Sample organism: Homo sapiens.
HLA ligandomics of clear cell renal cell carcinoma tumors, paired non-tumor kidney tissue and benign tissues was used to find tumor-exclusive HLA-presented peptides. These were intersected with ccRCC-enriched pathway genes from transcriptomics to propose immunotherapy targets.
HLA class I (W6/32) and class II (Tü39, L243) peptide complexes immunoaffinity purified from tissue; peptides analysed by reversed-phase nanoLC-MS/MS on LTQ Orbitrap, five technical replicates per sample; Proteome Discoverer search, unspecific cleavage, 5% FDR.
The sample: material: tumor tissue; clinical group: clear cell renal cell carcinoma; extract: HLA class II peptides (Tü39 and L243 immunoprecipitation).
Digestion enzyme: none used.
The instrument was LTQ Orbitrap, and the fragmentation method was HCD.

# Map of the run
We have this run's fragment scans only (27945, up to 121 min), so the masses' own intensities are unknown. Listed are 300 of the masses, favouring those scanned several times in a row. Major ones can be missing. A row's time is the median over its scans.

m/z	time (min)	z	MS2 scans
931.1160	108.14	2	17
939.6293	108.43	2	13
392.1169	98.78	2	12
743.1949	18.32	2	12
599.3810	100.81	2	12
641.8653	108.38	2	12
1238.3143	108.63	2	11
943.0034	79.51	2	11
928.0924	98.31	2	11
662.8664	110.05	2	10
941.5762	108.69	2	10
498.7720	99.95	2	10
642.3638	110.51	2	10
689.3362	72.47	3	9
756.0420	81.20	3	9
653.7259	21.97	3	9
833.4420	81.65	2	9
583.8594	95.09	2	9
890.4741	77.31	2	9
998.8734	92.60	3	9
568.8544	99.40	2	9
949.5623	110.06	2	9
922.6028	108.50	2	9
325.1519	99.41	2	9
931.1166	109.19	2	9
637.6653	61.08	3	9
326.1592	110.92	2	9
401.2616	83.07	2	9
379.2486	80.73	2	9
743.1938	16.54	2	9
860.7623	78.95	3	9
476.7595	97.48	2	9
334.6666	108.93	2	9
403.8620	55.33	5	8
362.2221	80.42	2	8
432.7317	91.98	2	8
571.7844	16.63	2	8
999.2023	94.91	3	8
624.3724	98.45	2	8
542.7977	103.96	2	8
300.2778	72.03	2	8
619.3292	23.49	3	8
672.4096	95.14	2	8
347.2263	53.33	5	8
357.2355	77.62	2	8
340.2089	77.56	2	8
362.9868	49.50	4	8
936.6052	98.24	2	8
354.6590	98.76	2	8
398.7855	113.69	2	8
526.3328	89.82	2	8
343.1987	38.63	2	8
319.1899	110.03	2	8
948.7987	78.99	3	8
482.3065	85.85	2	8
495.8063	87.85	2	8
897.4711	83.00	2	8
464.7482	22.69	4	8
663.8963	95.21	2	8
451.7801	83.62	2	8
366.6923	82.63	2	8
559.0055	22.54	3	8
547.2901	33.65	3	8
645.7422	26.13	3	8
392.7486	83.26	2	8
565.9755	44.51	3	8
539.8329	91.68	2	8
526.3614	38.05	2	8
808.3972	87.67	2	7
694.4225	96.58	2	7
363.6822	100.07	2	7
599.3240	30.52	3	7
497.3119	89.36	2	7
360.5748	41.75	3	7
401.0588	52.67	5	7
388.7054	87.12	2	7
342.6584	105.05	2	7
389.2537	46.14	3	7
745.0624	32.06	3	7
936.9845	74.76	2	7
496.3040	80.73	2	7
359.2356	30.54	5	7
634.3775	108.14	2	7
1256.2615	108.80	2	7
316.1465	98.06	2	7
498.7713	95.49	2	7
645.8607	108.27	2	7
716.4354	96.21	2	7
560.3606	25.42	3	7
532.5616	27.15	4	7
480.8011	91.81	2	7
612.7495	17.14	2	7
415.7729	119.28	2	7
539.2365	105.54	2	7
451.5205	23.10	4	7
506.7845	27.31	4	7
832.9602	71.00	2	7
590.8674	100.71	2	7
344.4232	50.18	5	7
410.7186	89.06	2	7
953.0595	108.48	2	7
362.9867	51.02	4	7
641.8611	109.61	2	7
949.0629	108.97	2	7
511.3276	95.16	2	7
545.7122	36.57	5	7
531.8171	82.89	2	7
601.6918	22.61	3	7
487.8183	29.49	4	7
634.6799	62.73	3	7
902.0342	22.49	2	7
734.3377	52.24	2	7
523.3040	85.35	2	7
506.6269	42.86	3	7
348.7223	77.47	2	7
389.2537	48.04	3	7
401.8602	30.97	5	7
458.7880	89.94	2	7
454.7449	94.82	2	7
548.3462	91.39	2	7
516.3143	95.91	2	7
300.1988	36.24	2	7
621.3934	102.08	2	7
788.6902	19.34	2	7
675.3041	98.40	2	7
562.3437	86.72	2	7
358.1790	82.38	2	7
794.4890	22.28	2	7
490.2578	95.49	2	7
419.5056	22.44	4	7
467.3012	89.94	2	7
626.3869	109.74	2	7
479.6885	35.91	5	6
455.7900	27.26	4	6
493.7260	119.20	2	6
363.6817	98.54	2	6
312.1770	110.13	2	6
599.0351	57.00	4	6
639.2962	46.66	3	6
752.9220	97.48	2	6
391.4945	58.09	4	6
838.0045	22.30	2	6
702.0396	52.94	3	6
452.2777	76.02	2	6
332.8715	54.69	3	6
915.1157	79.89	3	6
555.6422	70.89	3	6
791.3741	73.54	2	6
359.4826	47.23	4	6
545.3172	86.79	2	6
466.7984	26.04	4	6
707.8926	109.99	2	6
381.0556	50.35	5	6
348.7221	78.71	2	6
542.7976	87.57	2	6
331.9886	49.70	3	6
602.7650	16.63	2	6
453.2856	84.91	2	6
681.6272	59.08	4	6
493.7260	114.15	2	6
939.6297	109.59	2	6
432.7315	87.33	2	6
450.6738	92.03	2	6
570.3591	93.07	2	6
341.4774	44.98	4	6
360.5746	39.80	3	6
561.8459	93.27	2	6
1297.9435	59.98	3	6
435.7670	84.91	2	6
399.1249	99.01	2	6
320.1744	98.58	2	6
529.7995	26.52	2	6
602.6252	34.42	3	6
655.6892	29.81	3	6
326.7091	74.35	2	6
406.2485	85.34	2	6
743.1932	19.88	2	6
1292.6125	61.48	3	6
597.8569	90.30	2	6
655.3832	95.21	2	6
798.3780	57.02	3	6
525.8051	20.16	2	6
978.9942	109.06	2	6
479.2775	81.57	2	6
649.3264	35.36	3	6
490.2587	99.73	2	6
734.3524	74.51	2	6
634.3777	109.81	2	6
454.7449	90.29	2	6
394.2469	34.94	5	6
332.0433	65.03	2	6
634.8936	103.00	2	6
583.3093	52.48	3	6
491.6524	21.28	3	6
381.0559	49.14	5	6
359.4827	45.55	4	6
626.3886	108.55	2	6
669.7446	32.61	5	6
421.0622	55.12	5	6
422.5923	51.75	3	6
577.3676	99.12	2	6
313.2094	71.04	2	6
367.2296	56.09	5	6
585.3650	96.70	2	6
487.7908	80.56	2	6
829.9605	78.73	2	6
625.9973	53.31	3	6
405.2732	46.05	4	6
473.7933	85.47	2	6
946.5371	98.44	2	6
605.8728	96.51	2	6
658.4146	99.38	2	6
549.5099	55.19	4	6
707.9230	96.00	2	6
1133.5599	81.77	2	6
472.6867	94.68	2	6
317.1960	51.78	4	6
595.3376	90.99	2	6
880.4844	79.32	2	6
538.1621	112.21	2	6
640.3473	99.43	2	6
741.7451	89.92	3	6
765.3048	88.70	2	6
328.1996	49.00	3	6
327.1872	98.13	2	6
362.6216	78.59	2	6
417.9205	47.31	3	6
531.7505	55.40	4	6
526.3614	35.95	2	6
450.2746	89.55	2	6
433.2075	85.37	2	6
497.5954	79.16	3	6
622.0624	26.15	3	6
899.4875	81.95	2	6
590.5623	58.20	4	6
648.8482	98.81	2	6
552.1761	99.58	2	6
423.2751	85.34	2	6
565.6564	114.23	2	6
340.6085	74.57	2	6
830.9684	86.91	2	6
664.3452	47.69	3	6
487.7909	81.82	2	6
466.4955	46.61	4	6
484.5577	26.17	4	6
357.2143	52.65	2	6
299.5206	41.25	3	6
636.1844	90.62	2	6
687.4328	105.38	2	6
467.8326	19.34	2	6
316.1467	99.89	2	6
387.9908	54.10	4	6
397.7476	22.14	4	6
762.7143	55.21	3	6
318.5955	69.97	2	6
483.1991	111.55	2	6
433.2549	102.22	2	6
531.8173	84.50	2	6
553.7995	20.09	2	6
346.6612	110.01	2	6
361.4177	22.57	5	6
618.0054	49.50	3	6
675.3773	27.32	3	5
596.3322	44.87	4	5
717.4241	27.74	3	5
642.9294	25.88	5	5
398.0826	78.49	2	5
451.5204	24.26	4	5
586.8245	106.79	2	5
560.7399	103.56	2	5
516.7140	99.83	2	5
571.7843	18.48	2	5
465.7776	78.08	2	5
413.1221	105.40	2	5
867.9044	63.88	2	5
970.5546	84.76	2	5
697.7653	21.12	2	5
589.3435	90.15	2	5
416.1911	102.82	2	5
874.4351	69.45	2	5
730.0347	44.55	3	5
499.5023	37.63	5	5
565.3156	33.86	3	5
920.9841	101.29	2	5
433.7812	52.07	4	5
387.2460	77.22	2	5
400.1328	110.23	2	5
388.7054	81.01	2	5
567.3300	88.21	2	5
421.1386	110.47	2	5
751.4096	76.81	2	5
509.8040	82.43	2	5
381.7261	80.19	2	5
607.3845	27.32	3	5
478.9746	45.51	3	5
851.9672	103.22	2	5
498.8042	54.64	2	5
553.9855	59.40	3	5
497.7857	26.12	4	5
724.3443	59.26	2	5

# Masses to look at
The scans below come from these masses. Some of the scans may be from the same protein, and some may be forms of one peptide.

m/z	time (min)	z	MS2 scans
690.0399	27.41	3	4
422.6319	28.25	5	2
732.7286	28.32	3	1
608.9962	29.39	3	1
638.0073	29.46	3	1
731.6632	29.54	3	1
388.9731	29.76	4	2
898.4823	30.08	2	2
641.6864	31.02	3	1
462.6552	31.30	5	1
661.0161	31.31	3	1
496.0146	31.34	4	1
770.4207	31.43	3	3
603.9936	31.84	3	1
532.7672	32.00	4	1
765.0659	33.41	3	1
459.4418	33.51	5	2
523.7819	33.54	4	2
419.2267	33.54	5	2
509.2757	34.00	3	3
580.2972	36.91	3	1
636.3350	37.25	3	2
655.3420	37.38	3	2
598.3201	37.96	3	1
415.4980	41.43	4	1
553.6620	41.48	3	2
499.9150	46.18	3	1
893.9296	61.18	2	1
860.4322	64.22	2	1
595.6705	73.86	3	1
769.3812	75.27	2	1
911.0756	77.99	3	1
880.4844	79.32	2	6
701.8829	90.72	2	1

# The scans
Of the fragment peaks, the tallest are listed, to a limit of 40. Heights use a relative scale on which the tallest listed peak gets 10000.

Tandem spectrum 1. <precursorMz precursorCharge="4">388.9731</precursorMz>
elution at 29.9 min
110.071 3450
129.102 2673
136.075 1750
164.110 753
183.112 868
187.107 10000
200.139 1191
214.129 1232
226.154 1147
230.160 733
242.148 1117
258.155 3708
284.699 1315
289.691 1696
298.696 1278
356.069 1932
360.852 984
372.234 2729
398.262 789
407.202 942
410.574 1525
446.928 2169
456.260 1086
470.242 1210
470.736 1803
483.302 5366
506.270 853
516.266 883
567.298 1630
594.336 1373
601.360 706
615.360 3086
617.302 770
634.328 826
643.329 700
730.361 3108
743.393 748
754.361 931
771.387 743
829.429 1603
Matched peaks: {"y2": 187.107, "y5": 567.298, "y6": 730.361, "y7": 829.429, "b2": 258.155, "b4": 483.302, "b5++": 298.696, "b10++": 615.360, "b10+++": 410.574, "b11+++": 456.260, "y8-H2O++": 470.242, "y8-NH3++": 470.736, "b5-H2O++": 289.691, "a2": 230.160, "internal PK": 226.154, "internal IQ": 242.148, "internal YSR": 407.202, "internal VYSR": 506.270, "H immonium": 110.071, "Y immonium": 136.075}
Best hit: RTPKIQVYSRHPA
Probability: 0.99

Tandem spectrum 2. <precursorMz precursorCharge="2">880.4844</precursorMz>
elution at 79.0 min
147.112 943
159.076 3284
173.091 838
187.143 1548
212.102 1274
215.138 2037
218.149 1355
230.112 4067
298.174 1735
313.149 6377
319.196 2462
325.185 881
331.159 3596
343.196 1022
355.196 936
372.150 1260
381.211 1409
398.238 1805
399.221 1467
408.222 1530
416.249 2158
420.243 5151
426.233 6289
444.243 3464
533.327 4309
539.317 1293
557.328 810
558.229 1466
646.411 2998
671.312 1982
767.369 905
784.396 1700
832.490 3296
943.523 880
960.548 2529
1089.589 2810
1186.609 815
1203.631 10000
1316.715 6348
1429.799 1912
Matched peaks: {"y1": 147.112, "y2": 218.149, "y3": 319.196, "y4": 420.243, "y5": 533.327, "y6": 646.411, "y7": 832.490, "y8": 960.548, "y9": 1089.589, "y10": 1203.631, "y11": 1316.715, "y12": 1429.799, "b2": 159.076, "b3": 230.112, "b4": 331.159, "b5": 444.243, "b6": 557.328, "y8-NH3": 943.523, "y10-NH3": 1186.609, "b3-H2O": 212.102, "b4-H2O": 313.149, "b5-H2O": 426.233, "b6-H2O": 539.317, "a5": 416.249, "internal AT": 173.091, "internal TL-CO": 187.143, "internal TL": 215.138, "internal GATL": 343.196, "internal NEQ": 372.150, "internal NEQW": 558.229}
Best hit: TGATLINEQWLLTTAK
Probability: 0.99

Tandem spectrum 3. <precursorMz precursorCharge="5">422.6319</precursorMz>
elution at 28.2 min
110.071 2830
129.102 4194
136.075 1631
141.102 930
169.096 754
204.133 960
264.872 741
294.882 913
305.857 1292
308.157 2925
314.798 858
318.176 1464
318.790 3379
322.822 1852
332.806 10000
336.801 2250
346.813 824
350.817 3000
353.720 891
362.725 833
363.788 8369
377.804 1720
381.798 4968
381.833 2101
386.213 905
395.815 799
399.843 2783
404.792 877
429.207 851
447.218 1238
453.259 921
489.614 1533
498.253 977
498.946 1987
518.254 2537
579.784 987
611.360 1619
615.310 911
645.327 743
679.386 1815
Matched peaks: {"y2": 204.133, "y3": 318.176, "y4": 447.218, "y5": 518.254, "y6": 615.310, "y6++": 308.157, "y9++": 498.253, "y10++": 579.784, "b3": 386.213, "b5": 611.360, "b6++": 362.725, "b11++": 679.386, "b11+++": 453.259, "b12+++": 498.946, "y1-H2O": 129.102, "y4-H2O": 429.207, "b6-H2O++": 353.720, "H immonium": 110.071, "Y immonium": 136.075}
Best hit: QRTPKIQVYSRHPAENGK
Probability: 0.99

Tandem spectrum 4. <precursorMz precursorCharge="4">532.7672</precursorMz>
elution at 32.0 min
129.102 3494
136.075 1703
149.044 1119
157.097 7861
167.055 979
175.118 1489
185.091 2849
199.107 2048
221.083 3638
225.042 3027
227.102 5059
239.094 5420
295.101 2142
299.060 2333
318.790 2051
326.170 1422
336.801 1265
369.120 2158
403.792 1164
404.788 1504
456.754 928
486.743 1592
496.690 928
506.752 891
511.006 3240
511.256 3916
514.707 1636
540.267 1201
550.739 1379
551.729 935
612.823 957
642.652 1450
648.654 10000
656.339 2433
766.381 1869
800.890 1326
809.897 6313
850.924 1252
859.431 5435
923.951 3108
Matched peaks: {"y1": 175.118, "y9++": 612.823, "y10++": 656.339, "y12++": 766.381, "y12+++": 511.256, "y13++": 809.897, "y13+++": 540.267, "y14++": 859.431, "y15++": 923.951, "y16+++": 648.654, "y16++++": 486.743, "y17++++": 511.006, "b2": 185.091, "y13-H2O++": 800.890, "y14-NH3++": 850.924, "a2": 157.097, "internal PE-CO": 199.107, "internal PE": 227.102, "internal PEV": 326.170, "Y immonium": 136.075}
Best hit: SPPEVSGYSYEKTERSRR
Probability: 0.90

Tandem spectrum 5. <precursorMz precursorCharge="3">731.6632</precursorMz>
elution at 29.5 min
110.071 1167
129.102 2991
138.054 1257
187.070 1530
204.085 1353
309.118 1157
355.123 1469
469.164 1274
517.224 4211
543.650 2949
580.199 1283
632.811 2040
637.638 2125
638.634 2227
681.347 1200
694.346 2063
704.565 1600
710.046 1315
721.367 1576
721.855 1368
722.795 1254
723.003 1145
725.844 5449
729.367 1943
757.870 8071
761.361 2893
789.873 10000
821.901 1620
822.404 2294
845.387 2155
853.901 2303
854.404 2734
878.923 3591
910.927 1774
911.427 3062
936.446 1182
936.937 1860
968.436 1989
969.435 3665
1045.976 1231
Matched peaks: {"y10++": 632.811, "y12++": 725.844, "y13++": 761.361, "y14++": 789.873, "y15++": 853.901, "y16++": 910.927, "y17++": 968.436, "b2": 187.070, "y13-CH4SO++": 729.367, "y14-CH4SO++": 757.870, "y15-CH4SO++": 821.901, "y15-NH3++": 845.387, "y16-CH4SO++": 878.923, "b4-H2O": 355.123, "b5-H2O": 469.164, "y15-CH4SO++ isotope": 822.404, "y15++ isotope": 854.404, "y16++ isotope": 911.427}
Best hit: EGADNQGAGEQGRPVRQNM[Oxidation]Y
Probability: 0.90

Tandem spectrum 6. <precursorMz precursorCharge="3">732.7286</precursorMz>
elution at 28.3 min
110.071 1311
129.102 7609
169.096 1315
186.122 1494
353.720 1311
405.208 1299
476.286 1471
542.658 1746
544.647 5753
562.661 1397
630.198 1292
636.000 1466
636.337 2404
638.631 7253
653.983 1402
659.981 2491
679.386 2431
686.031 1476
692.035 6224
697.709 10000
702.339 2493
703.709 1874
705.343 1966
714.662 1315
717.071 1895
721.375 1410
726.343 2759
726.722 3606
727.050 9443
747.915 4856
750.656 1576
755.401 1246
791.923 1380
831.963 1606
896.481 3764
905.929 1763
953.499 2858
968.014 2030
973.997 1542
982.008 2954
Compared with scan 3, this peptide measures about 87.04 Da heavier. The peaks in common include scan 3's b11++. Moved by the same mass: that scan's y3 to 405.208 (y4 here), y6 to 702.339 (y7 here).
Matched peaks: {"y4": 405.208, "y7": 702.339, "b8++": 476.286, "b11++": 679.386, "b12++": 747.915, "b14++": 831.963, "b15++": 896.481, "b16++": 953.499, "b17++": 982.008, "b6-H2O++": 353.720, "precursor-H2O+++": 726.722, "precursor-NH3+++": 727.050, "H immonium": 110.071}
Best hit: QRTPKIQVYSRHPAENGKS
Probability: 0.90

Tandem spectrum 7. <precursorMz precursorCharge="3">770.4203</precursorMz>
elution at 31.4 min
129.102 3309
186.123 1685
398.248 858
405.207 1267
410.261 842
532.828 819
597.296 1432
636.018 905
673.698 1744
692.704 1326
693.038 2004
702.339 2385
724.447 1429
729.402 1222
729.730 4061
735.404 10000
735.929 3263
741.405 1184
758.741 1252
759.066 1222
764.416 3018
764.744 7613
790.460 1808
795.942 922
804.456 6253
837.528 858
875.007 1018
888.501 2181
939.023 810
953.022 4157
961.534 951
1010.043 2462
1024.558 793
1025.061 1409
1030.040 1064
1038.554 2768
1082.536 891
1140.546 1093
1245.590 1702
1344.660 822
Against scan 6, this peptide measures about 113.08 Da heavier. Recurring here: scan 6's y4 and y7. Shifted by that mass, divided by the ion's charge: that scan's b8++ to 532.828 (b9++ here), b11++ to 735.929 (b12++ here), b12++ to 804.456 (b13++ here), b14++ to 888.501 (b15++ here), b15++ to 953.022 (b16++ here).
Matched peaks: {"y4": 405.207, "y7": 702.339, "y10": 1082.536, "y11": 1245.590, "y12": 1344.660, "b3": 398.248, "b6": 724.447, "b7": 837.528, "b9++": 532.828, "b12++": 735.929, "b13++": 804.456, "b15++": 888.501, "b16++": 953.022, "b17++": 1010.043, "b18++": 1038.554, "b7-H2O++": 410.261, "b13-NH3++": 795.942, "b18-NH3++": 1030.040, "precursor-H2O+++": 764.416, "precursor-NH3+++": 764.744, "internal GK": 186.123, "internal PAENGK": 597.296}
Best hit: IQRTPKIQVYSRHPAENGKS
Probability: 0.99

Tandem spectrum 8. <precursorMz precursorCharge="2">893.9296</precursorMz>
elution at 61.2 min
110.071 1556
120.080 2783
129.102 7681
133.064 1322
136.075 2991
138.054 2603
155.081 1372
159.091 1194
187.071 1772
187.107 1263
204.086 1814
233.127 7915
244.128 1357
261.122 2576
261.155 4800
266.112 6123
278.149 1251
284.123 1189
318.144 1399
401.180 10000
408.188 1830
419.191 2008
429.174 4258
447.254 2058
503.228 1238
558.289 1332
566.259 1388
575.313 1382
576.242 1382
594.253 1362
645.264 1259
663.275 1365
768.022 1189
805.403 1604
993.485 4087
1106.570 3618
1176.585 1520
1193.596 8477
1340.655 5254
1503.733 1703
Matched peaks: {"y2": 261.155, "y4": 447.254, "y5": 575.313, "y7": 805.403, "y9": 993.485, "y10": 1106.570, "y11": 1193.596, "y12": 1340.655, "y13": 1503.733, "b2": 187.071, "b3": 284.123, "b5": 594.253, "y2-NH3": 244.128, "y5-NH3": 558.289, "b3-H2O": 266.112, "b4-H2O": 429.174, "b5-H2O": 576.242, "b6-H2O": 663.275, "a5": 566.259, "internal GP": 155.081, "internal SV": 187.107, "internal PY-CO": 233.127, "internal PY": 261.122, "internal GPY": 318.144, "internal PYF": 408.188, "F immonium": 120.080, "Y immonium": 136.075}
Best hit: EGPYFSLTSTEQSVKN
Probability: 0.99

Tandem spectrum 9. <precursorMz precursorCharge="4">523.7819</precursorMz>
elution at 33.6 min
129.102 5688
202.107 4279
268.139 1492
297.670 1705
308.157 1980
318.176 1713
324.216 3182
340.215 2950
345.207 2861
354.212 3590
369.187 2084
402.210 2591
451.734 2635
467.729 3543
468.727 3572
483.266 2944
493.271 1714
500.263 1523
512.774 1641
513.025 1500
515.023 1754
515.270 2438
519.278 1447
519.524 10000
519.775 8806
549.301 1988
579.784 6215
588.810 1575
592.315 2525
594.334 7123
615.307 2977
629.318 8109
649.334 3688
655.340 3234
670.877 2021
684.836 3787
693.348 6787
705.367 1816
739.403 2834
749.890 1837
Compared with scan 3, this peptide measures about 17.02 Da lighter. Recurring here: that scan's y3, y6, y6++ and y10++. Shifted by that mass, divided by the ion's charge: scan 3's b3 to 369.187, b5 to 594.334, b6++ to 354.212, b11++ to 670.877, b12+++ to 493.271.
Matched peaks: {"y3": 318.176, "y6": 615.307, "y6++": 308.157, "y10++": 579.784, "y11++": 629.318, "y12++": 693.348, "y13++": 749.890, "y13+++": 500.263, "b2": 268.139, "b3": 369.187, "b5": 594.334, "b5++": 297.670, "b6++": 354.212, "b9++": 549.301, "b11++": 670.877, "b12++": 739.403, "b12+++": 493.271, "b15+++": 592.315, "b17+++": 649.334, "y1-H2O": 129.102, "y12-NH3++": 684.836, "b6-H2O++": 345.207, "precursor-H2O++++": 519.278, "precursor-NH3++++": 519.524, "precursor-NH3++++ isotope": 519.775}
Best hit: [Gln->pyro-Glu]-QRTPKIQVYSRHPAENGK
Probability: 0.99

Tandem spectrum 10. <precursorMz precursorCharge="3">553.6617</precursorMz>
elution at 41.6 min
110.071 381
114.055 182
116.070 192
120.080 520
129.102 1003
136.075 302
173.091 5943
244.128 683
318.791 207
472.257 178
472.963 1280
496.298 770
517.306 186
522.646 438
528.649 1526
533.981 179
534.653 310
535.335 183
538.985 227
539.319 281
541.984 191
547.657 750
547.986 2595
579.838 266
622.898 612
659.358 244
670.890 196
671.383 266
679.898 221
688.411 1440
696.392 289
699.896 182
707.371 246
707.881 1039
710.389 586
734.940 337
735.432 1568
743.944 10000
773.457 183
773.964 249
Matched peaks: {"y2": 173.091, "y9++": 517.306, "y12+++": 472.963, "y13++": 773.457, "b1": 114.055, "b9++": 579.838, "b11++": 679.898, "b12++": 743.944, "b11-H2O++": 670.890, "b11-NH3++": 671.383, "b12-H2O++": 734.940, "b12-NH3++": 735.432, "precursor-H2O+++": 547.657, "precursor-NH3+++": 547.986, "F immonium": 120.080, "y13++ isotope": 773.964}
Best hit: [Acetyl]-AEVRKFTKRLSKPG
Probability: 0.90

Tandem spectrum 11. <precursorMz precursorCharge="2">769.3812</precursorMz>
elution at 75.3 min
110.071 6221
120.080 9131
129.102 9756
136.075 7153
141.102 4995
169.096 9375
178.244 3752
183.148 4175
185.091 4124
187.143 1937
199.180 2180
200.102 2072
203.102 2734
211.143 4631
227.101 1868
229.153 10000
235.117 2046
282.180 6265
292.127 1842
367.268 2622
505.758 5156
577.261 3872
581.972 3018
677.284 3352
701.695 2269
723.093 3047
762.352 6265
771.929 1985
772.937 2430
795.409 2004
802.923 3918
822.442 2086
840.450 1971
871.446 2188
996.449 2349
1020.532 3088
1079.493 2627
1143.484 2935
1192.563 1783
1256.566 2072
Matched peaks: {"y6": 762.352, "y8": 996.449, "y9": 1143.484, "y10": 1256.566, "b2": 169.096, "b3": 282.180, "b9++": 505.758, "y2-H2O": 200.102, "y9-CH4SO": 1079.493, "y10-CH4SO": 1192.563, "a2": 141.102, "H immonium": 110.071, "F immonium": 120.080, "Y immonium": 136.075}
Best hit: APIIM[Oxidation]SFPHFYQA
Probability: 0.99

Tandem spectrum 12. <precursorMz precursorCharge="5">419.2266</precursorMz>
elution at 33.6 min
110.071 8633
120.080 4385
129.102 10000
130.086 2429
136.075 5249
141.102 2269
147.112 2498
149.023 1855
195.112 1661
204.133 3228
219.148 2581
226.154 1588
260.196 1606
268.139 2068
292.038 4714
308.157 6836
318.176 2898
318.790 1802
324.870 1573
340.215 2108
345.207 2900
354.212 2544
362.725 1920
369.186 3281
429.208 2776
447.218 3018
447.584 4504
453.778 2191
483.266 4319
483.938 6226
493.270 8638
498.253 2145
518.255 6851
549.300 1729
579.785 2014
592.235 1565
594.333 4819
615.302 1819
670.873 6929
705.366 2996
Same neutral mass as scan 9, at another charge and at about the same time. The peaks in common include that scan's b5, b6++, b11++, b12+++, y3, y6, y6++ and y10++.
Matched peaks: {"y1": 147.112, "y2": 204.133, "y3": 318.176, "y4": 447.218, "y5": 518.255, "y6": 615.302, "y6++": 308.157, "y9++": 498.253, "y10++": 579.785, "b2": 268.139, "b3": 369.186, "b5": 594.333, "b6++": 354.212, "b11++": 670.873, "b11+++": 447.584, "b12+++": 493.270, "y1-H2O": 129.102, "y1-NH3": 130.086, "y4-H2O": 429.208, "b6-H2O++": 345.207, "internal PK": 226.154, "H immonium": 110.071, "Y immonium": 136.075}
Best hit: [Gln->pyro-Glu]-QRTPKIQVYSRHPAENGK
Probability: 0.99

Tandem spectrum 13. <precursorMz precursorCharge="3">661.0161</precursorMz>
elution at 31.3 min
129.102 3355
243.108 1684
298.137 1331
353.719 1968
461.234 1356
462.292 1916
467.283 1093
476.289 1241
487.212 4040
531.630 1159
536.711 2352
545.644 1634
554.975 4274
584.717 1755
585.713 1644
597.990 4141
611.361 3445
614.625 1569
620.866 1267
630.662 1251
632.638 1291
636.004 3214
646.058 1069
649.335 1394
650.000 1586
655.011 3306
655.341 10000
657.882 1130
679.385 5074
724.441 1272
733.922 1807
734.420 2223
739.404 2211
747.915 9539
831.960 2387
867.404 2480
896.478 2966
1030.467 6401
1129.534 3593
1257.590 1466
Against scan 3, this peptide measures about 128.10 Da lighter. Shared peaks include that scan's b5 and b11++. Shifted by that mass: that scan's y6 to 487.212 (y5 here).
Matched peaks: {"y5": 487.212, "y8": 867.404, "y9": 1030.467, "y10": 1129.534, "y11": 1257.590, "b5": 611.361, "b6": 724.441, "b8++": 476.289, "b11++": 679.385, "b12++": 747.915, "b14++": 831.960, "b15++": 896.478, "b6-H2O++": 353.719, "b8-H2O++": 467.283, "b12-NH3++": 739.404, "precursor-H2O+++": 655.011, "precursor-NH3+++": 655.341, "internal PAE": 298.137}
Best hit: QRTPKIQVYSRHPAENG
Probability: 0.99

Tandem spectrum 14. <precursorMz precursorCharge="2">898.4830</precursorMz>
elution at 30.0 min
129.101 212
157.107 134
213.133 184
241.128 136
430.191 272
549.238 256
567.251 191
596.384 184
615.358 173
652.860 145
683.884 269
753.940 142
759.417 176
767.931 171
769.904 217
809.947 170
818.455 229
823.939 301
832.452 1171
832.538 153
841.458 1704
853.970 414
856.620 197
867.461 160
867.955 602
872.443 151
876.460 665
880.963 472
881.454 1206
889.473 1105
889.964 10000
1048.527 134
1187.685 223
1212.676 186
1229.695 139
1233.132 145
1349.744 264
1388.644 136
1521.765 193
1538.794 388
Matched peaks: {"y4": 430.191, "y5": 567.251, "y13": 1538.794, "y13++": 769.904, "b5": 596.384, "b10": 1229.695, "b10++": 615.358, "b11++": 683.884, "b13++": 767.931, "b14++": 832.452, "y5-H2O": 549.238, "y13-NH3": 1521.765, "b2-NH3": 241.128, "b10-NH3": 1212.676, "b11-NH3": 1349.744, "b13-NH3++": 759.417, "b14-NH3++": 823.939, "precursor-H2O++": 889.473, "precursor-NH3++": 889.964}
Best hit: RTPKIQVYSRHPAEN
Probability: 0.90

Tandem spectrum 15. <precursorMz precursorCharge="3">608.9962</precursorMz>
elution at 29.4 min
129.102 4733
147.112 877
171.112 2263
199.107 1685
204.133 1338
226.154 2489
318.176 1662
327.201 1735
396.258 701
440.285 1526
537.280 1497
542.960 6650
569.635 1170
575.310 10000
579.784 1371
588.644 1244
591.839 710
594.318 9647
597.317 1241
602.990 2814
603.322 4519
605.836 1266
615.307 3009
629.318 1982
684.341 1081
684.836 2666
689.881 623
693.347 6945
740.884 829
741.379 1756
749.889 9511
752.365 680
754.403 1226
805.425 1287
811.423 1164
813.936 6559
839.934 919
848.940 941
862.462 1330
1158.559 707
Relative to scan 3, this peptide measures about 284.16 Da lighter. The peaks in common include that scan's y2, y3, y6 and y10++. Shifted by that mass: that scan's b5 to 327.201 (b3 here).
Matched peaks: {"y1": 147.112, "y2": 204.133, "y3": 318.176, "y6": 615.307, "y7": 752.365, "y10": 1158.559, "y10++": 579.784, "y11++": 629.318, "y12++": 693.347, "y13++": 749.889, "y14++": 813.936, "y14+++": 542.960, "y15++": 862.462, "y15+++": 575.310, "b2": 199.107, "b3": 327.201, "b4": 440.285, "b10++": 605.836, "b12++": 689.881, "b13++": 754.403, "b14++": 811.423, "b15++": 839.934, "y1-H2O": 129.102, "y12-H2O++": 684.341, "y12-NH3++": 684.836, "y13-H2O++": 740.884, "y13-NH3++": 741.379, "y14-NH3++": 805.425, "b10-NH3++": 597.317, "a2": 171.112, "precursor-H2O+++": 602.990, "precursor-NH3+++": 603.322, "internal PK": 226.154}
Best hit: TPKIQVYSRHPAENGK
Probability: 0.99

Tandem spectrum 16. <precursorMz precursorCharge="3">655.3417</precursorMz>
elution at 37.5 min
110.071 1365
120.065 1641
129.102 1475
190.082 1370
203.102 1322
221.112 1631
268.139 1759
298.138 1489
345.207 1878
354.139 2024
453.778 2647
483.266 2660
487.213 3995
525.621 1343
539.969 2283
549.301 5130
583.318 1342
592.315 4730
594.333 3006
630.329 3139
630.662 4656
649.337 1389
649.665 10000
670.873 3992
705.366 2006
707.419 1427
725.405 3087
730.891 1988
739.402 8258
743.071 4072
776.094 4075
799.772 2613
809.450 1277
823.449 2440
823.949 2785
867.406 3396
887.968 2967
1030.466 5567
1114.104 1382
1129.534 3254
Against scan 13, the neutral mass is about 17.02 Da lighter. The peaks in common include that scan's y5, y8, y9 and y10. Shifted by that mass, divided by the ion's charge: that scan's b5 to 594.333, b6 to 707.419, b11++ to 670.873, b12++ to 739.402, b14++ to 823.449.
Matched peaks: {"y2": 190.082, "y5": 487.213, "y8": 867.406, "y9": 1030.466, "y10": 1129.534, "b2": 268.139, "b5": 594.333, "b6": 707.419, "b11++": 670.873, "b12++": 739.402, "b14++": 823.449, "b15++": 887.968, "b6-H2O++": 345.207, "b12-NH3++": 730.891, "precursor-H2O+++": 649.337, "precursor-NH3+++": 649.665, "internal PAE": 298.138, "H immonium": 110.071, "b14++ isotope": 823.949}
Best hit: [Gln->pyro-Glu]-QRTPKIQVYSRHPAENG
Probability: 0.99

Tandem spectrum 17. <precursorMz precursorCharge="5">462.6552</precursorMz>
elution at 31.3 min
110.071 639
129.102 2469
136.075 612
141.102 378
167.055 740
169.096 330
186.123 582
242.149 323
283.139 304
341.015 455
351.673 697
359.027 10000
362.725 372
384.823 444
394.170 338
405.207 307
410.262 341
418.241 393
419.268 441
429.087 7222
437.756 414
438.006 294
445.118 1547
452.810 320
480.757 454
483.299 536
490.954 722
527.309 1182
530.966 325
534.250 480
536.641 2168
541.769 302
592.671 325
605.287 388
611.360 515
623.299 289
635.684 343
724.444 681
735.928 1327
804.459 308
Same neutral mass as scan 7, in a different charge state and at about the same time. Recurring here: scan 7's b6, b12++, b13++ and y4.
Matched peaks: {"y4": 405.207, "y5": 534.250, "y6": 605.287, "y7++": 351.673, "y10++": 541.769, "y11++": 623.299, "b2": 242.149, "b6": 724.444, "b6++": 362.725, "b7++": 419.268, "b8++": 483.299, "b12++": 735.928, "b12+++": 490.954, "b13++": 804.459, "b13+++": 536.641, "b15+++": 592.671, "b16+++": 635.684, "b7-H2O++": 410.262, "H immonium": 110.071, "Y immonium": 136.075}
Best hit: IQRTPKIQVYSRHPAENGKS
Probability: 0.99

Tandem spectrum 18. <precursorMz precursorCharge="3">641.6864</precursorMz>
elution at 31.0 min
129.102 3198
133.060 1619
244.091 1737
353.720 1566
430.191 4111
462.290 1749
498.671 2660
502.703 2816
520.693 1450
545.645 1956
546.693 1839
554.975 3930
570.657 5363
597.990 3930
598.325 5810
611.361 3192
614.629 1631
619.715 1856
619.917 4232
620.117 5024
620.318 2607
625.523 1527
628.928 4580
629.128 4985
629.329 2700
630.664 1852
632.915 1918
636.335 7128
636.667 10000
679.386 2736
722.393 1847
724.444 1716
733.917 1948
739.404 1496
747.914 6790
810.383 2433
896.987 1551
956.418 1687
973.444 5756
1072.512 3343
Against scan 13, the neutral mass is about 57.99 Da lighter. Recurring here: scan 13's b5, b6, b11++ and b12++.
Matched peaks: {"b5": 611.361, "b6": 724.444, "b11++": 679.386, "b12++": 747.914, "y2-NH3": 244.091, "b6-H2O++": 353.720, "b12-NH3++": 739.404}
Best hit: QRTPKIQVYSRHPAEN-[Amidated]
Probability: 0.90

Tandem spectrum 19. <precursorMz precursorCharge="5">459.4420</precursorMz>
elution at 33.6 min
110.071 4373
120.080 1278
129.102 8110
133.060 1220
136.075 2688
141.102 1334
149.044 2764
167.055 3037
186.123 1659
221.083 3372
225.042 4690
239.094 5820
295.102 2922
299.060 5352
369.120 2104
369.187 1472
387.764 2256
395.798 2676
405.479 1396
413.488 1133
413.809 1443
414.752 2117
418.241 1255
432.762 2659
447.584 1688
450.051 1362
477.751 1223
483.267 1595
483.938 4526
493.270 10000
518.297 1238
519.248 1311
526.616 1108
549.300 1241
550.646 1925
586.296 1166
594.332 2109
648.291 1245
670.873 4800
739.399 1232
Against scan 9, the neutral mass is about 201.08 Da heavier. Shared peaks include scan 9's b3, b5, b11++, b12++ and b12+++. Moved by the same mass: scan 9's y3 to 519.248 (y5 here).
Matched peaks: {"y1": 133.060, "y5": 519.248, "y6": 648.291, "b3": 369.187, "b5": 594.332, "b7++": 418.241, "b11++": 670.873, "b11+++": 447.584, "b12++": 739.399, "b12+++": 493.270, "H immonium": 110.071, "Y immonium": 136.075}
Best hit: [Gln->pyro-Glu]-QRTPKIQVYSRHPAENGKSN
Probability: 0.90

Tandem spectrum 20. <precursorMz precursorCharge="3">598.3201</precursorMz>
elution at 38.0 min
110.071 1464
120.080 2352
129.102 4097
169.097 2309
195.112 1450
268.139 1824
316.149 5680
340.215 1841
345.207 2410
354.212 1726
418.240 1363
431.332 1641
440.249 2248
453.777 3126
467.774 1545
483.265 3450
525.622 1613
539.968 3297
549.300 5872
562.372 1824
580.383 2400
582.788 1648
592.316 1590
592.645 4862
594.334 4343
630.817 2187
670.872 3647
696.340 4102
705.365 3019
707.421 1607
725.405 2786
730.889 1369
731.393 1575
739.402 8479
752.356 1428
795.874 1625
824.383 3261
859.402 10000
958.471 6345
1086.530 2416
Relative to scan 16, the neutral mass is about 171.06 Da lighter. The peaks in common include scan 16's b2, b5, b6, b11++ and b12++. Shifted by that mass: that scan's y5 to 316.149 (y3 here), y8 to 696.340 (y6 here), y9 to 859.402 (y7 here), y10 to 958.471 (y8 here).
Matched peaks: {"y3": 316.149, "y6": 696.340, "y7": 859.402, "y8": 958.471, "y9": 1086.530, "b2": 268.139, "b5": 594.334, "b6": 707.421, "b6++": 354.212, "b7++": 418.240, "b8++": 467.774, "b11++": 670.872, "b12++": 739.402, "b6-H2O++": 345.207, "b12-NH3++": 730.889, "precursor-H2O+++": 592.316, "precursor-NH3+++": 592.645, "internal PA": 169.097, "H immonium": 110.071, "b12-NH3++ isotope": 731.393}
Best hit: [Gln->pyro-Glu]-QRTPKIQVYSRHPAE
Probability: 0.99

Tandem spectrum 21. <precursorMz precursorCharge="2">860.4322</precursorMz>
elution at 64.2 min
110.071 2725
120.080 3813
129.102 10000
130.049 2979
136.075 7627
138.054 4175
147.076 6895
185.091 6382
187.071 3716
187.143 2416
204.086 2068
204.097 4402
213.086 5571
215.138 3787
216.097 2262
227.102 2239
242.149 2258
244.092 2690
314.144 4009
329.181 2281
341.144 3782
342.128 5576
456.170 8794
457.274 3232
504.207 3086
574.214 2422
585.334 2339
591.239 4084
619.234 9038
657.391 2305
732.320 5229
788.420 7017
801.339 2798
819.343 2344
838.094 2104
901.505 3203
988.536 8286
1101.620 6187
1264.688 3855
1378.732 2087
Matched peaks: {"y1": 147.076, "y2": 204.097, "y7": 788.420, "y8": 901.505, "y9": 988.536, "y10": 1101.620, "y11": 1264.688, "y12": 1378.732, "b2": 213.086, "b3": 342.128, "b4": 456.170, "b5": 619.234, "b6": 732.320, "b7": 819.343, "y1-NH3": 130.049, "y2-NH3": 187.071, "y3-H2O": 314.144, "b7-H2O": 801.339, "a2": 185.091, "a5": 591.239, "internal TN": 216.097, "internal PE": 227.102, "internal IQ": 242.149, "internal EN": 244.092, "internal TNI": 329.181, "internal PEN": 341.144, "internal IKTN": 457.274, "internal PENY": 504.207, "Y immonium": 136.075}
Best hit: DPENYLSIKTNIQGQ
Probability: 0.99

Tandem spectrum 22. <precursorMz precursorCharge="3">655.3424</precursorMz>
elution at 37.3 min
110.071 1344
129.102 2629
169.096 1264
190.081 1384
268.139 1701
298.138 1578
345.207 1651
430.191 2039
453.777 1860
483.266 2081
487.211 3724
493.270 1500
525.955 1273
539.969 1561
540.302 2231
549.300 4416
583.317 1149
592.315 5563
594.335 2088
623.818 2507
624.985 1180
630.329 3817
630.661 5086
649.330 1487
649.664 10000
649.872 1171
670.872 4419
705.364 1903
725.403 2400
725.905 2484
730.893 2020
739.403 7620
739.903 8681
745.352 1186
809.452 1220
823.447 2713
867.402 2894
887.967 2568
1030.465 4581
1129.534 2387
Same precursor as scan 16 and at about the same time. Recurring here: scan 16's b12++, b14++, b15++, y2, y5, y8, y9 and y10.
Matched peaks: {"y2": 190.081, "y5": 487.211, "y8": 867.402, "y9": 1030.465, "y10": 1129.534, "b2": 268.139, "b5": 594.335, "b11++": 670.872, "b12++": 739.403, "b14++": 823.447, "b15++": 887.967, "b6-H2O++": 345.207, "b9-H2O++": 540.302, "b12-NH3++": 730.893, "precursor-H2O+++": 649.330, "precursor-NH3+++": 649.664, "internal PA": 169.096, "internal PAE": 298.138, "H immonium": 110.071, "b12++ isotope": 739.903}
Best hit: [Gln->pyro-Glu]-QRTPKIQVYSRHPAENG
Probability: 0.99

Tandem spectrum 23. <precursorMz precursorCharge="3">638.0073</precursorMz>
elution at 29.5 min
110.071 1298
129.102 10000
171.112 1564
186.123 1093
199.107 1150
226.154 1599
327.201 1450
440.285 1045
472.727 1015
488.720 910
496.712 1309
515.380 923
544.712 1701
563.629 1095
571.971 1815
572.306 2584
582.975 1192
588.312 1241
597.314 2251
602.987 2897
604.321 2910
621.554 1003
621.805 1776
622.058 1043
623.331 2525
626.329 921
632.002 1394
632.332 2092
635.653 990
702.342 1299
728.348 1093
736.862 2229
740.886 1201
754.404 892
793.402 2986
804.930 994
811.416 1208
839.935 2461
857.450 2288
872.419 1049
Relative to scan 15, this peptide measures about 87.03 Da heavier. Recurring here: scan 15's b2, b3, b4, b13++, b14++ and b15++. Shifted by that mass, divided by the ion's charge: scan 15's y6 to 702.342 (y7 here), y12++ to 736.862 (y13++ here), y13++ to 793.402 (y14++ here), y14++ to 857.450 (y15++ here), y14+++ to 571.971 (y15+++ here).
Matched peaks: {"y7": 702.342, "y13++": 736.862, "y14++": 793.402, "y15++": 857.450, "y15+++": 571.971, "y16+++": 604.321, "b2": 199.107, "b3": 327.201, "b4": 440.285, "b13++": 754.404, "b14++": 811.416, "b15++": 839.935, "y13-NH3++": 728.348, "b10-NH3++": 597.314, "a2": 171.112, "precursor-H2O+++": 632.002, "precursor-NH3+++": 632.332, "H immonium": 110.071, "y15+++ isotope": 572.306}
Best hit: TPKIQVYSRHPAENGKS
Probability: 0.90

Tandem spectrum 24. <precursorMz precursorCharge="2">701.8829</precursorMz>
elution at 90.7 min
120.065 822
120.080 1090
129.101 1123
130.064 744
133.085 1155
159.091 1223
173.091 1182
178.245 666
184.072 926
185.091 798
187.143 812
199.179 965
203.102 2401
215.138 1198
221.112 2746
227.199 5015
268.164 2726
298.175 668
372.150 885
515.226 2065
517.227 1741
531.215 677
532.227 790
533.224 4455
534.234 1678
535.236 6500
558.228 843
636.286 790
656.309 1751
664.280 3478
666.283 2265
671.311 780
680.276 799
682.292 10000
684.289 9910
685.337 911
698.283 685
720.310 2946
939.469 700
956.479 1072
Matched peaks: {"y1": 120.065, "y2": 221.112, "b2": 173.091, "b8": 956.479, "y2-H2O": 203.102, "b3-H2O": 268.164, "b8-NH3": 939.469, "W immonium": 159.091}
Best hit: ATLINEQWLLTT
Probability: 0.90

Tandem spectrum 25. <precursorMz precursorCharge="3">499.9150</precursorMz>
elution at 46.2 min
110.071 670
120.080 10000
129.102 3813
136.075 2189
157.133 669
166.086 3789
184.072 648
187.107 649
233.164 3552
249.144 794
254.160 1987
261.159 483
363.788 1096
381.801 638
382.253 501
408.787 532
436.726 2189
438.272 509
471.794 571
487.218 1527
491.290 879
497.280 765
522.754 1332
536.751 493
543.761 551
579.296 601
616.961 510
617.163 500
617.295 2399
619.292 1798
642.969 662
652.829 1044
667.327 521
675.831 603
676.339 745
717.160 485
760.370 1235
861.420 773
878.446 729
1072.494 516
Matched peaks: {"y1": 166.086, "y10++": 619.292, "y11++": 675.831, "b2": 261.159, "b6": 760.370, "b7": 861.420, "b10++": 617.295, "a2": 233.164, "F immonium": 120.080, "y11++ isotope": 676.339}
Best hit: FINRNDTKEDVF
Probability: 0.95

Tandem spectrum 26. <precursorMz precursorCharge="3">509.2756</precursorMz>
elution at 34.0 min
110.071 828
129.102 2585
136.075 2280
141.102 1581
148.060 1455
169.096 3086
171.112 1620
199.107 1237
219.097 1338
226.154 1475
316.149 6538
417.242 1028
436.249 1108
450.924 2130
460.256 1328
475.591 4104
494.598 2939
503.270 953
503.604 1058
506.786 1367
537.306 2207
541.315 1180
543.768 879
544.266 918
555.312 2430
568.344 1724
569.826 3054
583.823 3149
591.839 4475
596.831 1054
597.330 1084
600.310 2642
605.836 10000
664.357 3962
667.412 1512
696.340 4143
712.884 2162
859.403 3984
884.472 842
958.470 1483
Relative to scan 15, the neutral mass is about 299.16 Da lighter. Shared peaks include scan 15's b2 and b10++. Moved by the same mass, divided by the ion's charge: scan 15's y6 to 316.149 (y3 here), y10 to 859.403 (y7 here), y12++ to 543.768 (y9++ here), y13++ to 600.310 (y10++ here), y14++ to 664.357 (y11++ here).
Matched peaks: {"y1": 148.060, "y2": 219.097, "y3": 316.149, "y6": 696.340, "y7": 859.403, "y8": 958.470, "y9++": 543.768, "y10++": 600.310, "y11++": 664.357, "y12++": 712.884, "y12+++": 475.591, "b2": 199.107, "b5": 568.344, "b6": 667.412, "b9++": 537.306, "b10++": 605.836, "b10-H2O++": 596.831, "a2": 171.112, "precursor-H2O+++": 503.270, "internal PA-CO": 141.102, "internal PA": 169.096, "internal PK": 226.154, "H immonium": 110.071, "Y immonium": 136.075, "precursor-H2O+++ isotope": 503.604, "y9++ isotope": 544.266, "b10-H2O++ isotope": 597.330}
Best hit: TPKIQVYSRHPAE
Probability: 0.99

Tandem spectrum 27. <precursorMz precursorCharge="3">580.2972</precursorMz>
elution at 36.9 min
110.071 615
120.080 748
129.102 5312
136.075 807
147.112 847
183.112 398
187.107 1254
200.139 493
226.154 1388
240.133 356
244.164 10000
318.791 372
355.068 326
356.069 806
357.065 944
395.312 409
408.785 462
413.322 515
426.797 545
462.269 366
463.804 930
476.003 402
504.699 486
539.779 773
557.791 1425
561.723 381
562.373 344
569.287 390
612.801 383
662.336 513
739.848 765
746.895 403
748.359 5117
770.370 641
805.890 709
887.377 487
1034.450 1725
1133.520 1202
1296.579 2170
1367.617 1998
Matched peaks: {"y1": 147.112, "y2": 244.164, "y13++": 770.370, "y14++": 805.890, "b2": 200.139, "b4": 462.269, "b9++": 569.287, "b10++": 612.801, "b11++": 662.336, "b13++": 748.359, "y1-H2O": 129.102, "y2-H2O": 226.154, "b2-NH3": 183.112, "b13-NH3++": 739.848, "internal SV": 187.107, "F immonium": 120.080, "Y immonium": 136.075}
Best hit: KAYVFERDQSVGDPK
Probability: 0.99

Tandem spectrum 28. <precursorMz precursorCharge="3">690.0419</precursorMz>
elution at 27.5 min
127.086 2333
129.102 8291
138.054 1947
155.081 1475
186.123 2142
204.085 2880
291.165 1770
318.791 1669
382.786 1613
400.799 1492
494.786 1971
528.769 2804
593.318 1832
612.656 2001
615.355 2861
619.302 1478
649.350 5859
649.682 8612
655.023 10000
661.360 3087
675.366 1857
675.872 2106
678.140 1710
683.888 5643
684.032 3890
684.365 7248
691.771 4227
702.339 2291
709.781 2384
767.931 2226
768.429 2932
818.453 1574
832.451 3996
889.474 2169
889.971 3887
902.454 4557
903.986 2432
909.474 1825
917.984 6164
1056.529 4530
Relative to scan 6, this peptide measures about 128.06 Da lighter. Recurring here: scan 6's y7. Moved by the same mass, divided by the ion's charge: that scan's b11++ to 615.355 (b10++ here), b12++ to 683.888 (b11++ here), b14++ to 767.931 (b13++ here), b15++ to 832.451 (b14++ here), b16++ to 889.474 (b15++ here).
Matched peaks: {"y3": 291.165, "y7": 702.339, "b10++": 615.355, "b11++": 683.888, "b13++": 767.931, "b14++": 832.451, "b15++": 889.474, "b16++": 917.984, "b16-NH3++": 909.474, "precursor-H2O+++": 684.032, "precursor-NH3+++": 684.365, "b13++ isotope": 768.429, "b15++ isotope": 889.971}
Best hit: RTPKIQVYSRHPAENGKS
Probability: 0.90

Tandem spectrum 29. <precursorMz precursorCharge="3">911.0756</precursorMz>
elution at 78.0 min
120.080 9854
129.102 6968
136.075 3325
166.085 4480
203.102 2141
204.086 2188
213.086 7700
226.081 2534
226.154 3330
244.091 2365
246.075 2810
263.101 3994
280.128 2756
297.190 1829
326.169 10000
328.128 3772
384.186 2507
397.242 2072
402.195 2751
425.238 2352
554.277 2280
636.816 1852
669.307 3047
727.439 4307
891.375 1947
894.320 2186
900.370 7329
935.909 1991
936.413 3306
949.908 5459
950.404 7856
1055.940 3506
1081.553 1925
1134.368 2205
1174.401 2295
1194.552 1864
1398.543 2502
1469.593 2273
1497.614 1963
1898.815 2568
Matched peaks: {"y1": 166.085, "y2": 280.128, "b4": 402.195, "b10": 1081.553, "b16++": 900.370, "b17": 1898.815, "b17++": 949.908, "b19++": 1055.940, "y2-NH3": 263.101, "b4-H2O": 384.186, "b16-H2O++": 891.375, "internal KAP": 297.190, "internal PDL": 326.169, "internal VPDL": 425.238, "internal PDLVE": 554.277, "F immonium": 120.080, "b17++ isotope": 950.404}
Best hit: DSKAPKPEDIDEEDDDVPDLVENF
Probability: 0.90

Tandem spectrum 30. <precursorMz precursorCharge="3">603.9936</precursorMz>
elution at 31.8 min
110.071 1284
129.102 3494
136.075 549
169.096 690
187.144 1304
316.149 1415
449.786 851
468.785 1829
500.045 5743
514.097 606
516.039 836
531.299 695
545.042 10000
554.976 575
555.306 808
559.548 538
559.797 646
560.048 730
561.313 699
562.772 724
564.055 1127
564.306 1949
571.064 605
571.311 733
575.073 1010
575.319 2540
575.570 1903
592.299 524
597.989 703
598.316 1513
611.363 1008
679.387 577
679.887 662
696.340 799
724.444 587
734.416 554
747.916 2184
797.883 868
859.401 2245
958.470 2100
Relative to scan 20, the neutral mass is about 17.02 Da heavier. Recurring here: that scan's y3, y6, y7 and y8. Shifted by that mass, divided by the ion's charge: scan 20's b5 to 611.363, b6 to 724.444, b11++ to 679.387, b12++ to 747.916.
Matched peaks: {"y3": 316.149, "y6": 696.340, "y7": 859.401, "y8": 958.470, "b5": 611.363, "b6": 724.444, "b11++": 679.387, "b12++": 747.916, "precursor-H2O+++": 597.989, "precursor-NH3+++": 598.316, "H immonium": 110.071, "Y immonium": 136.075, "b11++ isotope": 679.887}
Best hit: QRTPKIQVYSRHPAE
Probability: 0.99

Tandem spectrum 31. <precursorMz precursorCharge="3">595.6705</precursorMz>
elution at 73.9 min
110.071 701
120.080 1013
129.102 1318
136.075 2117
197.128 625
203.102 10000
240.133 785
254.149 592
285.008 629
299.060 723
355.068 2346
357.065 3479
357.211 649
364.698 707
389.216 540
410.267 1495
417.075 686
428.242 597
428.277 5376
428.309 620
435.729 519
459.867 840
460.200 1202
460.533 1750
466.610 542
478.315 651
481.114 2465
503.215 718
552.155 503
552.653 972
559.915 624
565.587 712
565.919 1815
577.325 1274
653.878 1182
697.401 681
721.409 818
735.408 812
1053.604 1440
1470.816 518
Matched peaks: {"y2": 203.102, "y15+++": 552.653, "b3": 357.211, "b9": 1053.604, "b12++": 653.878, "b13++": 735.408, "b2-H2O": 240.133, "internal PVG": 254.149, "H immonium": 110.071, "Y immonium": 136.075}
Best hit: EKVYIIAHVPVGYLPS
Probability: 0.90

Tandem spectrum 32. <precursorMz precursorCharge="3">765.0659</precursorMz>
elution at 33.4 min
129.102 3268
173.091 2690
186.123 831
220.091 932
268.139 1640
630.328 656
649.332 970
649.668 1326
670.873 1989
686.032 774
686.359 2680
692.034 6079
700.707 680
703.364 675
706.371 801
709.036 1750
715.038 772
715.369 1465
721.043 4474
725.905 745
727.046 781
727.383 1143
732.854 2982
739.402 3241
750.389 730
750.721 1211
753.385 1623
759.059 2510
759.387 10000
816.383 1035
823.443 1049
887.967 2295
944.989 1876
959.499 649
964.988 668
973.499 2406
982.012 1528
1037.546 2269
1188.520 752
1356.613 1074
Relative to scan 9, the neutral mass is about 201.08 Da heavier. The peaks in common include scan 9's b2, b11++ and b12++. Shifted by that mass: scan 9's y6 to 816.383 (y8 here).
Matched peaks: {"y2": 220.091, "y8": 816.383, "b2": 268.139, "b11++": 670.873, "b12++": 739.402, "b14++": 823.443, "b15++": 887.967, "b16++": 944.989, "b17++": 973.499, "b18++": 1037.546, "b17-NH3++": 964.988, "precursor-H2O+++": 759.059, "precursor-NH3+++": 759.387, "internal GK": 186.123}
Best hit: [Gln->pyro-Glu]-QRTPKIQVYSRHPAENGKSN
Probability: 0.90

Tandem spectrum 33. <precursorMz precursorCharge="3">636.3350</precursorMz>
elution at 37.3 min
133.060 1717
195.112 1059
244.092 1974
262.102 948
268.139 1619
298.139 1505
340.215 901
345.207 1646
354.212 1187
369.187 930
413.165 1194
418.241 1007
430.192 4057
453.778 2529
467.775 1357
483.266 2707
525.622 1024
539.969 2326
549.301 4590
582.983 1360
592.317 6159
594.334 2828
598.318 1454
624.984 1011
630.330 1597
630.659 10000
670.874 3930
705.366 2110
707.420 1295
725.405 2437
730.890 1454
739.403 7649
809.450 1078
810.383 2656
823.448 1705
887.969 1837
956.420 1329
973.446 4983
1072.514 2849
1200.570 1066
Against scan 16, the neutral mass is about 57.02 Da lighter. Recurring here: scan 16's b2, b5, b6, b11++, b12++, b14++ and b15++. Moved by the same mass: scan 16's y2 to 133.060 (y1 here), y5 to 430.192 (y4 here), y8 to 810.383 (y7 here), y9 to 973.446 (y8 here), y10 to 1072.514 (y9 here).
Matched peaks: {"y1": 133.060, "y2": 262.102, "y4": 430.192, "y7": 810.383, "y8": 973.446, "y9": 1072.514, "y10": 1200.570, "b2": 268.139, "b3": 369.187, "b5": 594.334, "b6": 707.420, "b6++": 354.212, "b7++": 418.241, "b8++": 467.775, "b11++": 670.874, "b12++": 739.403, "b14++": 823.448, "b15++": 887.969, "y2-H2O": 244.092, "y4-NH3": 413.165, "y8-NH3": 956.420, "b6-H2O++": 345.207, "b12-NH3++": 730.890, "precursor-H2O+++": 630.330, "precursor-NH3+++": 630.659, "internal PAE": 298.139}
Best hit: [Gln->pyro-Glu]-QRTPKIQVYSRHPAEN
Probability: 0.99

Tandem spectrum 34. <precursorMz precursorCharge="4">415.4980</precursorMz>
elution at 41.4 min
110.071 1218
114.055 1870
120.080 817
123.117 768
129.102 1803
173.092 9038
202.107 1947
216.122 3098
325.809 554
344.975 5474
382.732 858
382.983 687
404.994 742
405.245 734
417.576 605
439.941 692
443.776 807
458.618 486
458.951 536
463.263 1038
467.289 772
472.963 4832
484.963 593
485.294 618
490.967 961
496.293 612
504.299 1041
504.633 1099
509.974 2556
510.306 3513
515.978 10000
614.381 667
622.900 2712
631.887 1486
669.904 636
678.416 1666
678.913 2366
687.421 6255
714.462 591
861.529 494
The same neutral mass as scan 10, at another charge and at about the same time. Recurring here: that scan's b1, y2 and y12+++.
Matched peaks: {"y2": 173.092, "y8++": 443.776, "y11+++": 439.941, "y12+++": 472.963, "y13+++": 515.978, "b1": 114.055, "F immonium": 120.080}
Best hit: [Acetyl]-AEVRKFTKRLSKPG
Probability: 0.90

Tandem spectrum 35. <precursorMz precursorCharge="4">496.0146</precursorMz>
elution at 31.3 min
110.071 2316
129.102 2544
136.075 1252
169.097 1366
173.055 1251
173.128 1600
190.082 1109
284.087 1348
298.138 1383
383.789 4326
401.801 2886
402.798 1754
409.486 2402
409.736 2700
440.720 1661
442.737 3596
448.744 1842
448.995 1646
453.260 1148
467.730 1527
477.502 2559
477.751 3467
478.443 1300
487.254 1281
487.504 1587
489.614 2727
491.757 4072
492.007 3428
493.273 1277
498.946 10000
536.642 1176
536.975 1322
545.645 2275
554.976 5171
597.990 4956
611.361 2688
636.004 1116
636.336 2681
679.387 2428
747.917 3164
The same neutral mass as scan 13, at another charge and at about the same time. Recurring here: that scan's b5, b11++ and b12++.
Matched peaks: {"y2": 190.082, "b5": 611.361, "b11++": 679.387, "b11+++": 453.260, "b12++": 747.917, "b12+++": 498.946, "b14+++": 554.976, "b15+++": 597.990, "b16+++": 636.004, "y2-NH3": 173.055, "precursor-NH3++++": 491.757, "internal PA": 169.097, "internal PAE": 298.138, "H immonium": 110.071, "Y immonium": 136.075, "precursor-NH3++++ isotope": 492.007}
Best hit: QRTPKIQVYSRHPAENG
Probability: 0.90

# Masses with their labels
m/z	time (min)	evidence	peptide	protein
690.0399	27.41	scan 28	RTPKIQVYSRHPAENGKS	B2M
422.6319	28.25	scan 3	QRTPKIQVYSRHPAENGK	B2M
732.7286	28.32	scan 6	QRTPKIQVYSRHPAENGKS	B2M
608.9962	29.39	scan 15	TPKIQVYSRHPAENGK	B2M
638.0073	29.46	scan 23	TPKIQVYSRHPAENGKS	B2M
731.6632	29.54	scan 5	EGADNQGAGEQGRPVRQNM[Oxidation]Y	YBX1
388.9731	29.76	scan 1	RTPKIQVYSRHPA	B2M
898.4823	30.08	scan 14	RTPKIQVYSRHPAEN	B2M
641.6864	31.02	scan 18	QRTPKIQVYSRHPAEN-[Amidated]	B2M
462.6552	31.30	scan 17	IQRTPKIQVYSRHPAENGKS	B2M
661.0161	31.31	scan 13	QRTPKIQVYSRHPAENG	B2M
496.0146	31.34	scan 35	QRTPKIQVYSRHPAENG	B2M
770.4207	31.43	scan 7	IQRTPKIQVYSRHPAENGKS	B2M
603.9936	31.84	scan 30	QRTPKIQVYSRHPAE	B2M
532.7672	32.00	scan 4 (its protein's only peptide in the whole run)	SPPEVSGYSYEKTERSRR	MAP1B (rests on one peptide)
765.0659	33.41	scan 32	[Gln->pyro-Glu]-QRTPKIQVYSRHPAENGKSN	B2M
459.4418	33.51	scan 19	[Gln->pyro-Glu]-QRTPKIQVYSRHPAENGKSN	B2M
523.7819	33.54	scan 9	[Gln->pyro-Glu]-QRTPKIQVYSRHPAENGK	B2M
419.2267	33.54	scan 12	[Gln->pyro-Glu]-QRTPKIQVYSRHPAENGK	B2M
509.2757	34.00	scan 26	TPKIQVYSRHPAE	B2M
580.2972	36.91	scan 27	KAYVFERDQSVGDPK	SCARB2
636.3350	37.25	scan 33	[Gln->pyro-Glu]-QRTPKIQVYSRHPAEN	B2M
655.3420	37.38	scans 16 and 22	[Gln->pyro-Glu]-QRTPKIQVYSRHPAENG	B2M
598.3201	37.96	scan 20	[Gln->pyro-Glu]-QRTPKIQVYSRHPAE	B2M
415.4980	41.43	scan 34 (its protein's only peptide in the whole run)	[Acetyl]-AEVRKFTKRLSKPG	DOCK11 (rests on one peptide)
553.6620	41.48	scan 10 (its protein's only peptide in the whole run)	[Acetyl]-AEVRKFTKRLSKPG	DOCK11 (rests on one peptide)
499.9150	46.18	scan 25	FINRNDTKEDVF	YBX1 (or a close relative)
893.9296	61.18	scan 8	EGPYFSLTSTEQSVKN	NID2
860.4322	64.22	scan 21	DPENYLSIKTNIQGQ	NID2
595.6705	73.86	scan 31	EKVYIIAHVPVGYLPS	SMPDL3A
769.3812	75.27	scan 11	APIIM[Oxidation]SFPHFYQA	SCARB2
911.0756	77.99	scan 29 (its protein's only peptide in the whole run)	DSKAPKPEDIDEEDDDVPDLVENF	BTF3L4 (rests on one peptide)
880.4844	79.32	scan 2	TGATLINEQWLLTTAK	HP (or a close relative)
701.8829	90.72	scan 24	ATLINEQWLLTT	HP (or a close relative)

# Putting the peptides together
- Scans 1, 3, 6, 7, 9, 12, 13, 14, 15, 16, 17, 18, 19, 20, 22, 23, 26, 28, 30, 32, 33 and 35: 13 peptides of Beta-2-microglobulin (B2M, P61769). These scans cover residues 21-41 of its 119 residues.
- Scans 2 and 24: 2 peptides of Haptoglobin (HP, P00738). These scans cover residues 187-202 of its 406 residues. Each could also come from a close relative.
- Scans 5 and 25: 2 peptides of Y-box-binding protein 1 (YBX1, P67809). These scans cover residues 74-85 and 219-238 of its 324 residues. 1 of the peptides could also come from a close relative.
- Scans 8 and 21: 2 peptides of Nidogen-2 (NID2, Q14112). These scans cover residues 238-253 and 637-651 of its 1375 residues.
- Scans 11 and 27: 2 peptides of Lysosome membrane protein 2 (SCARB2, Q14108). These scans cover residues 115-129 and 333-345 of its 478 residues.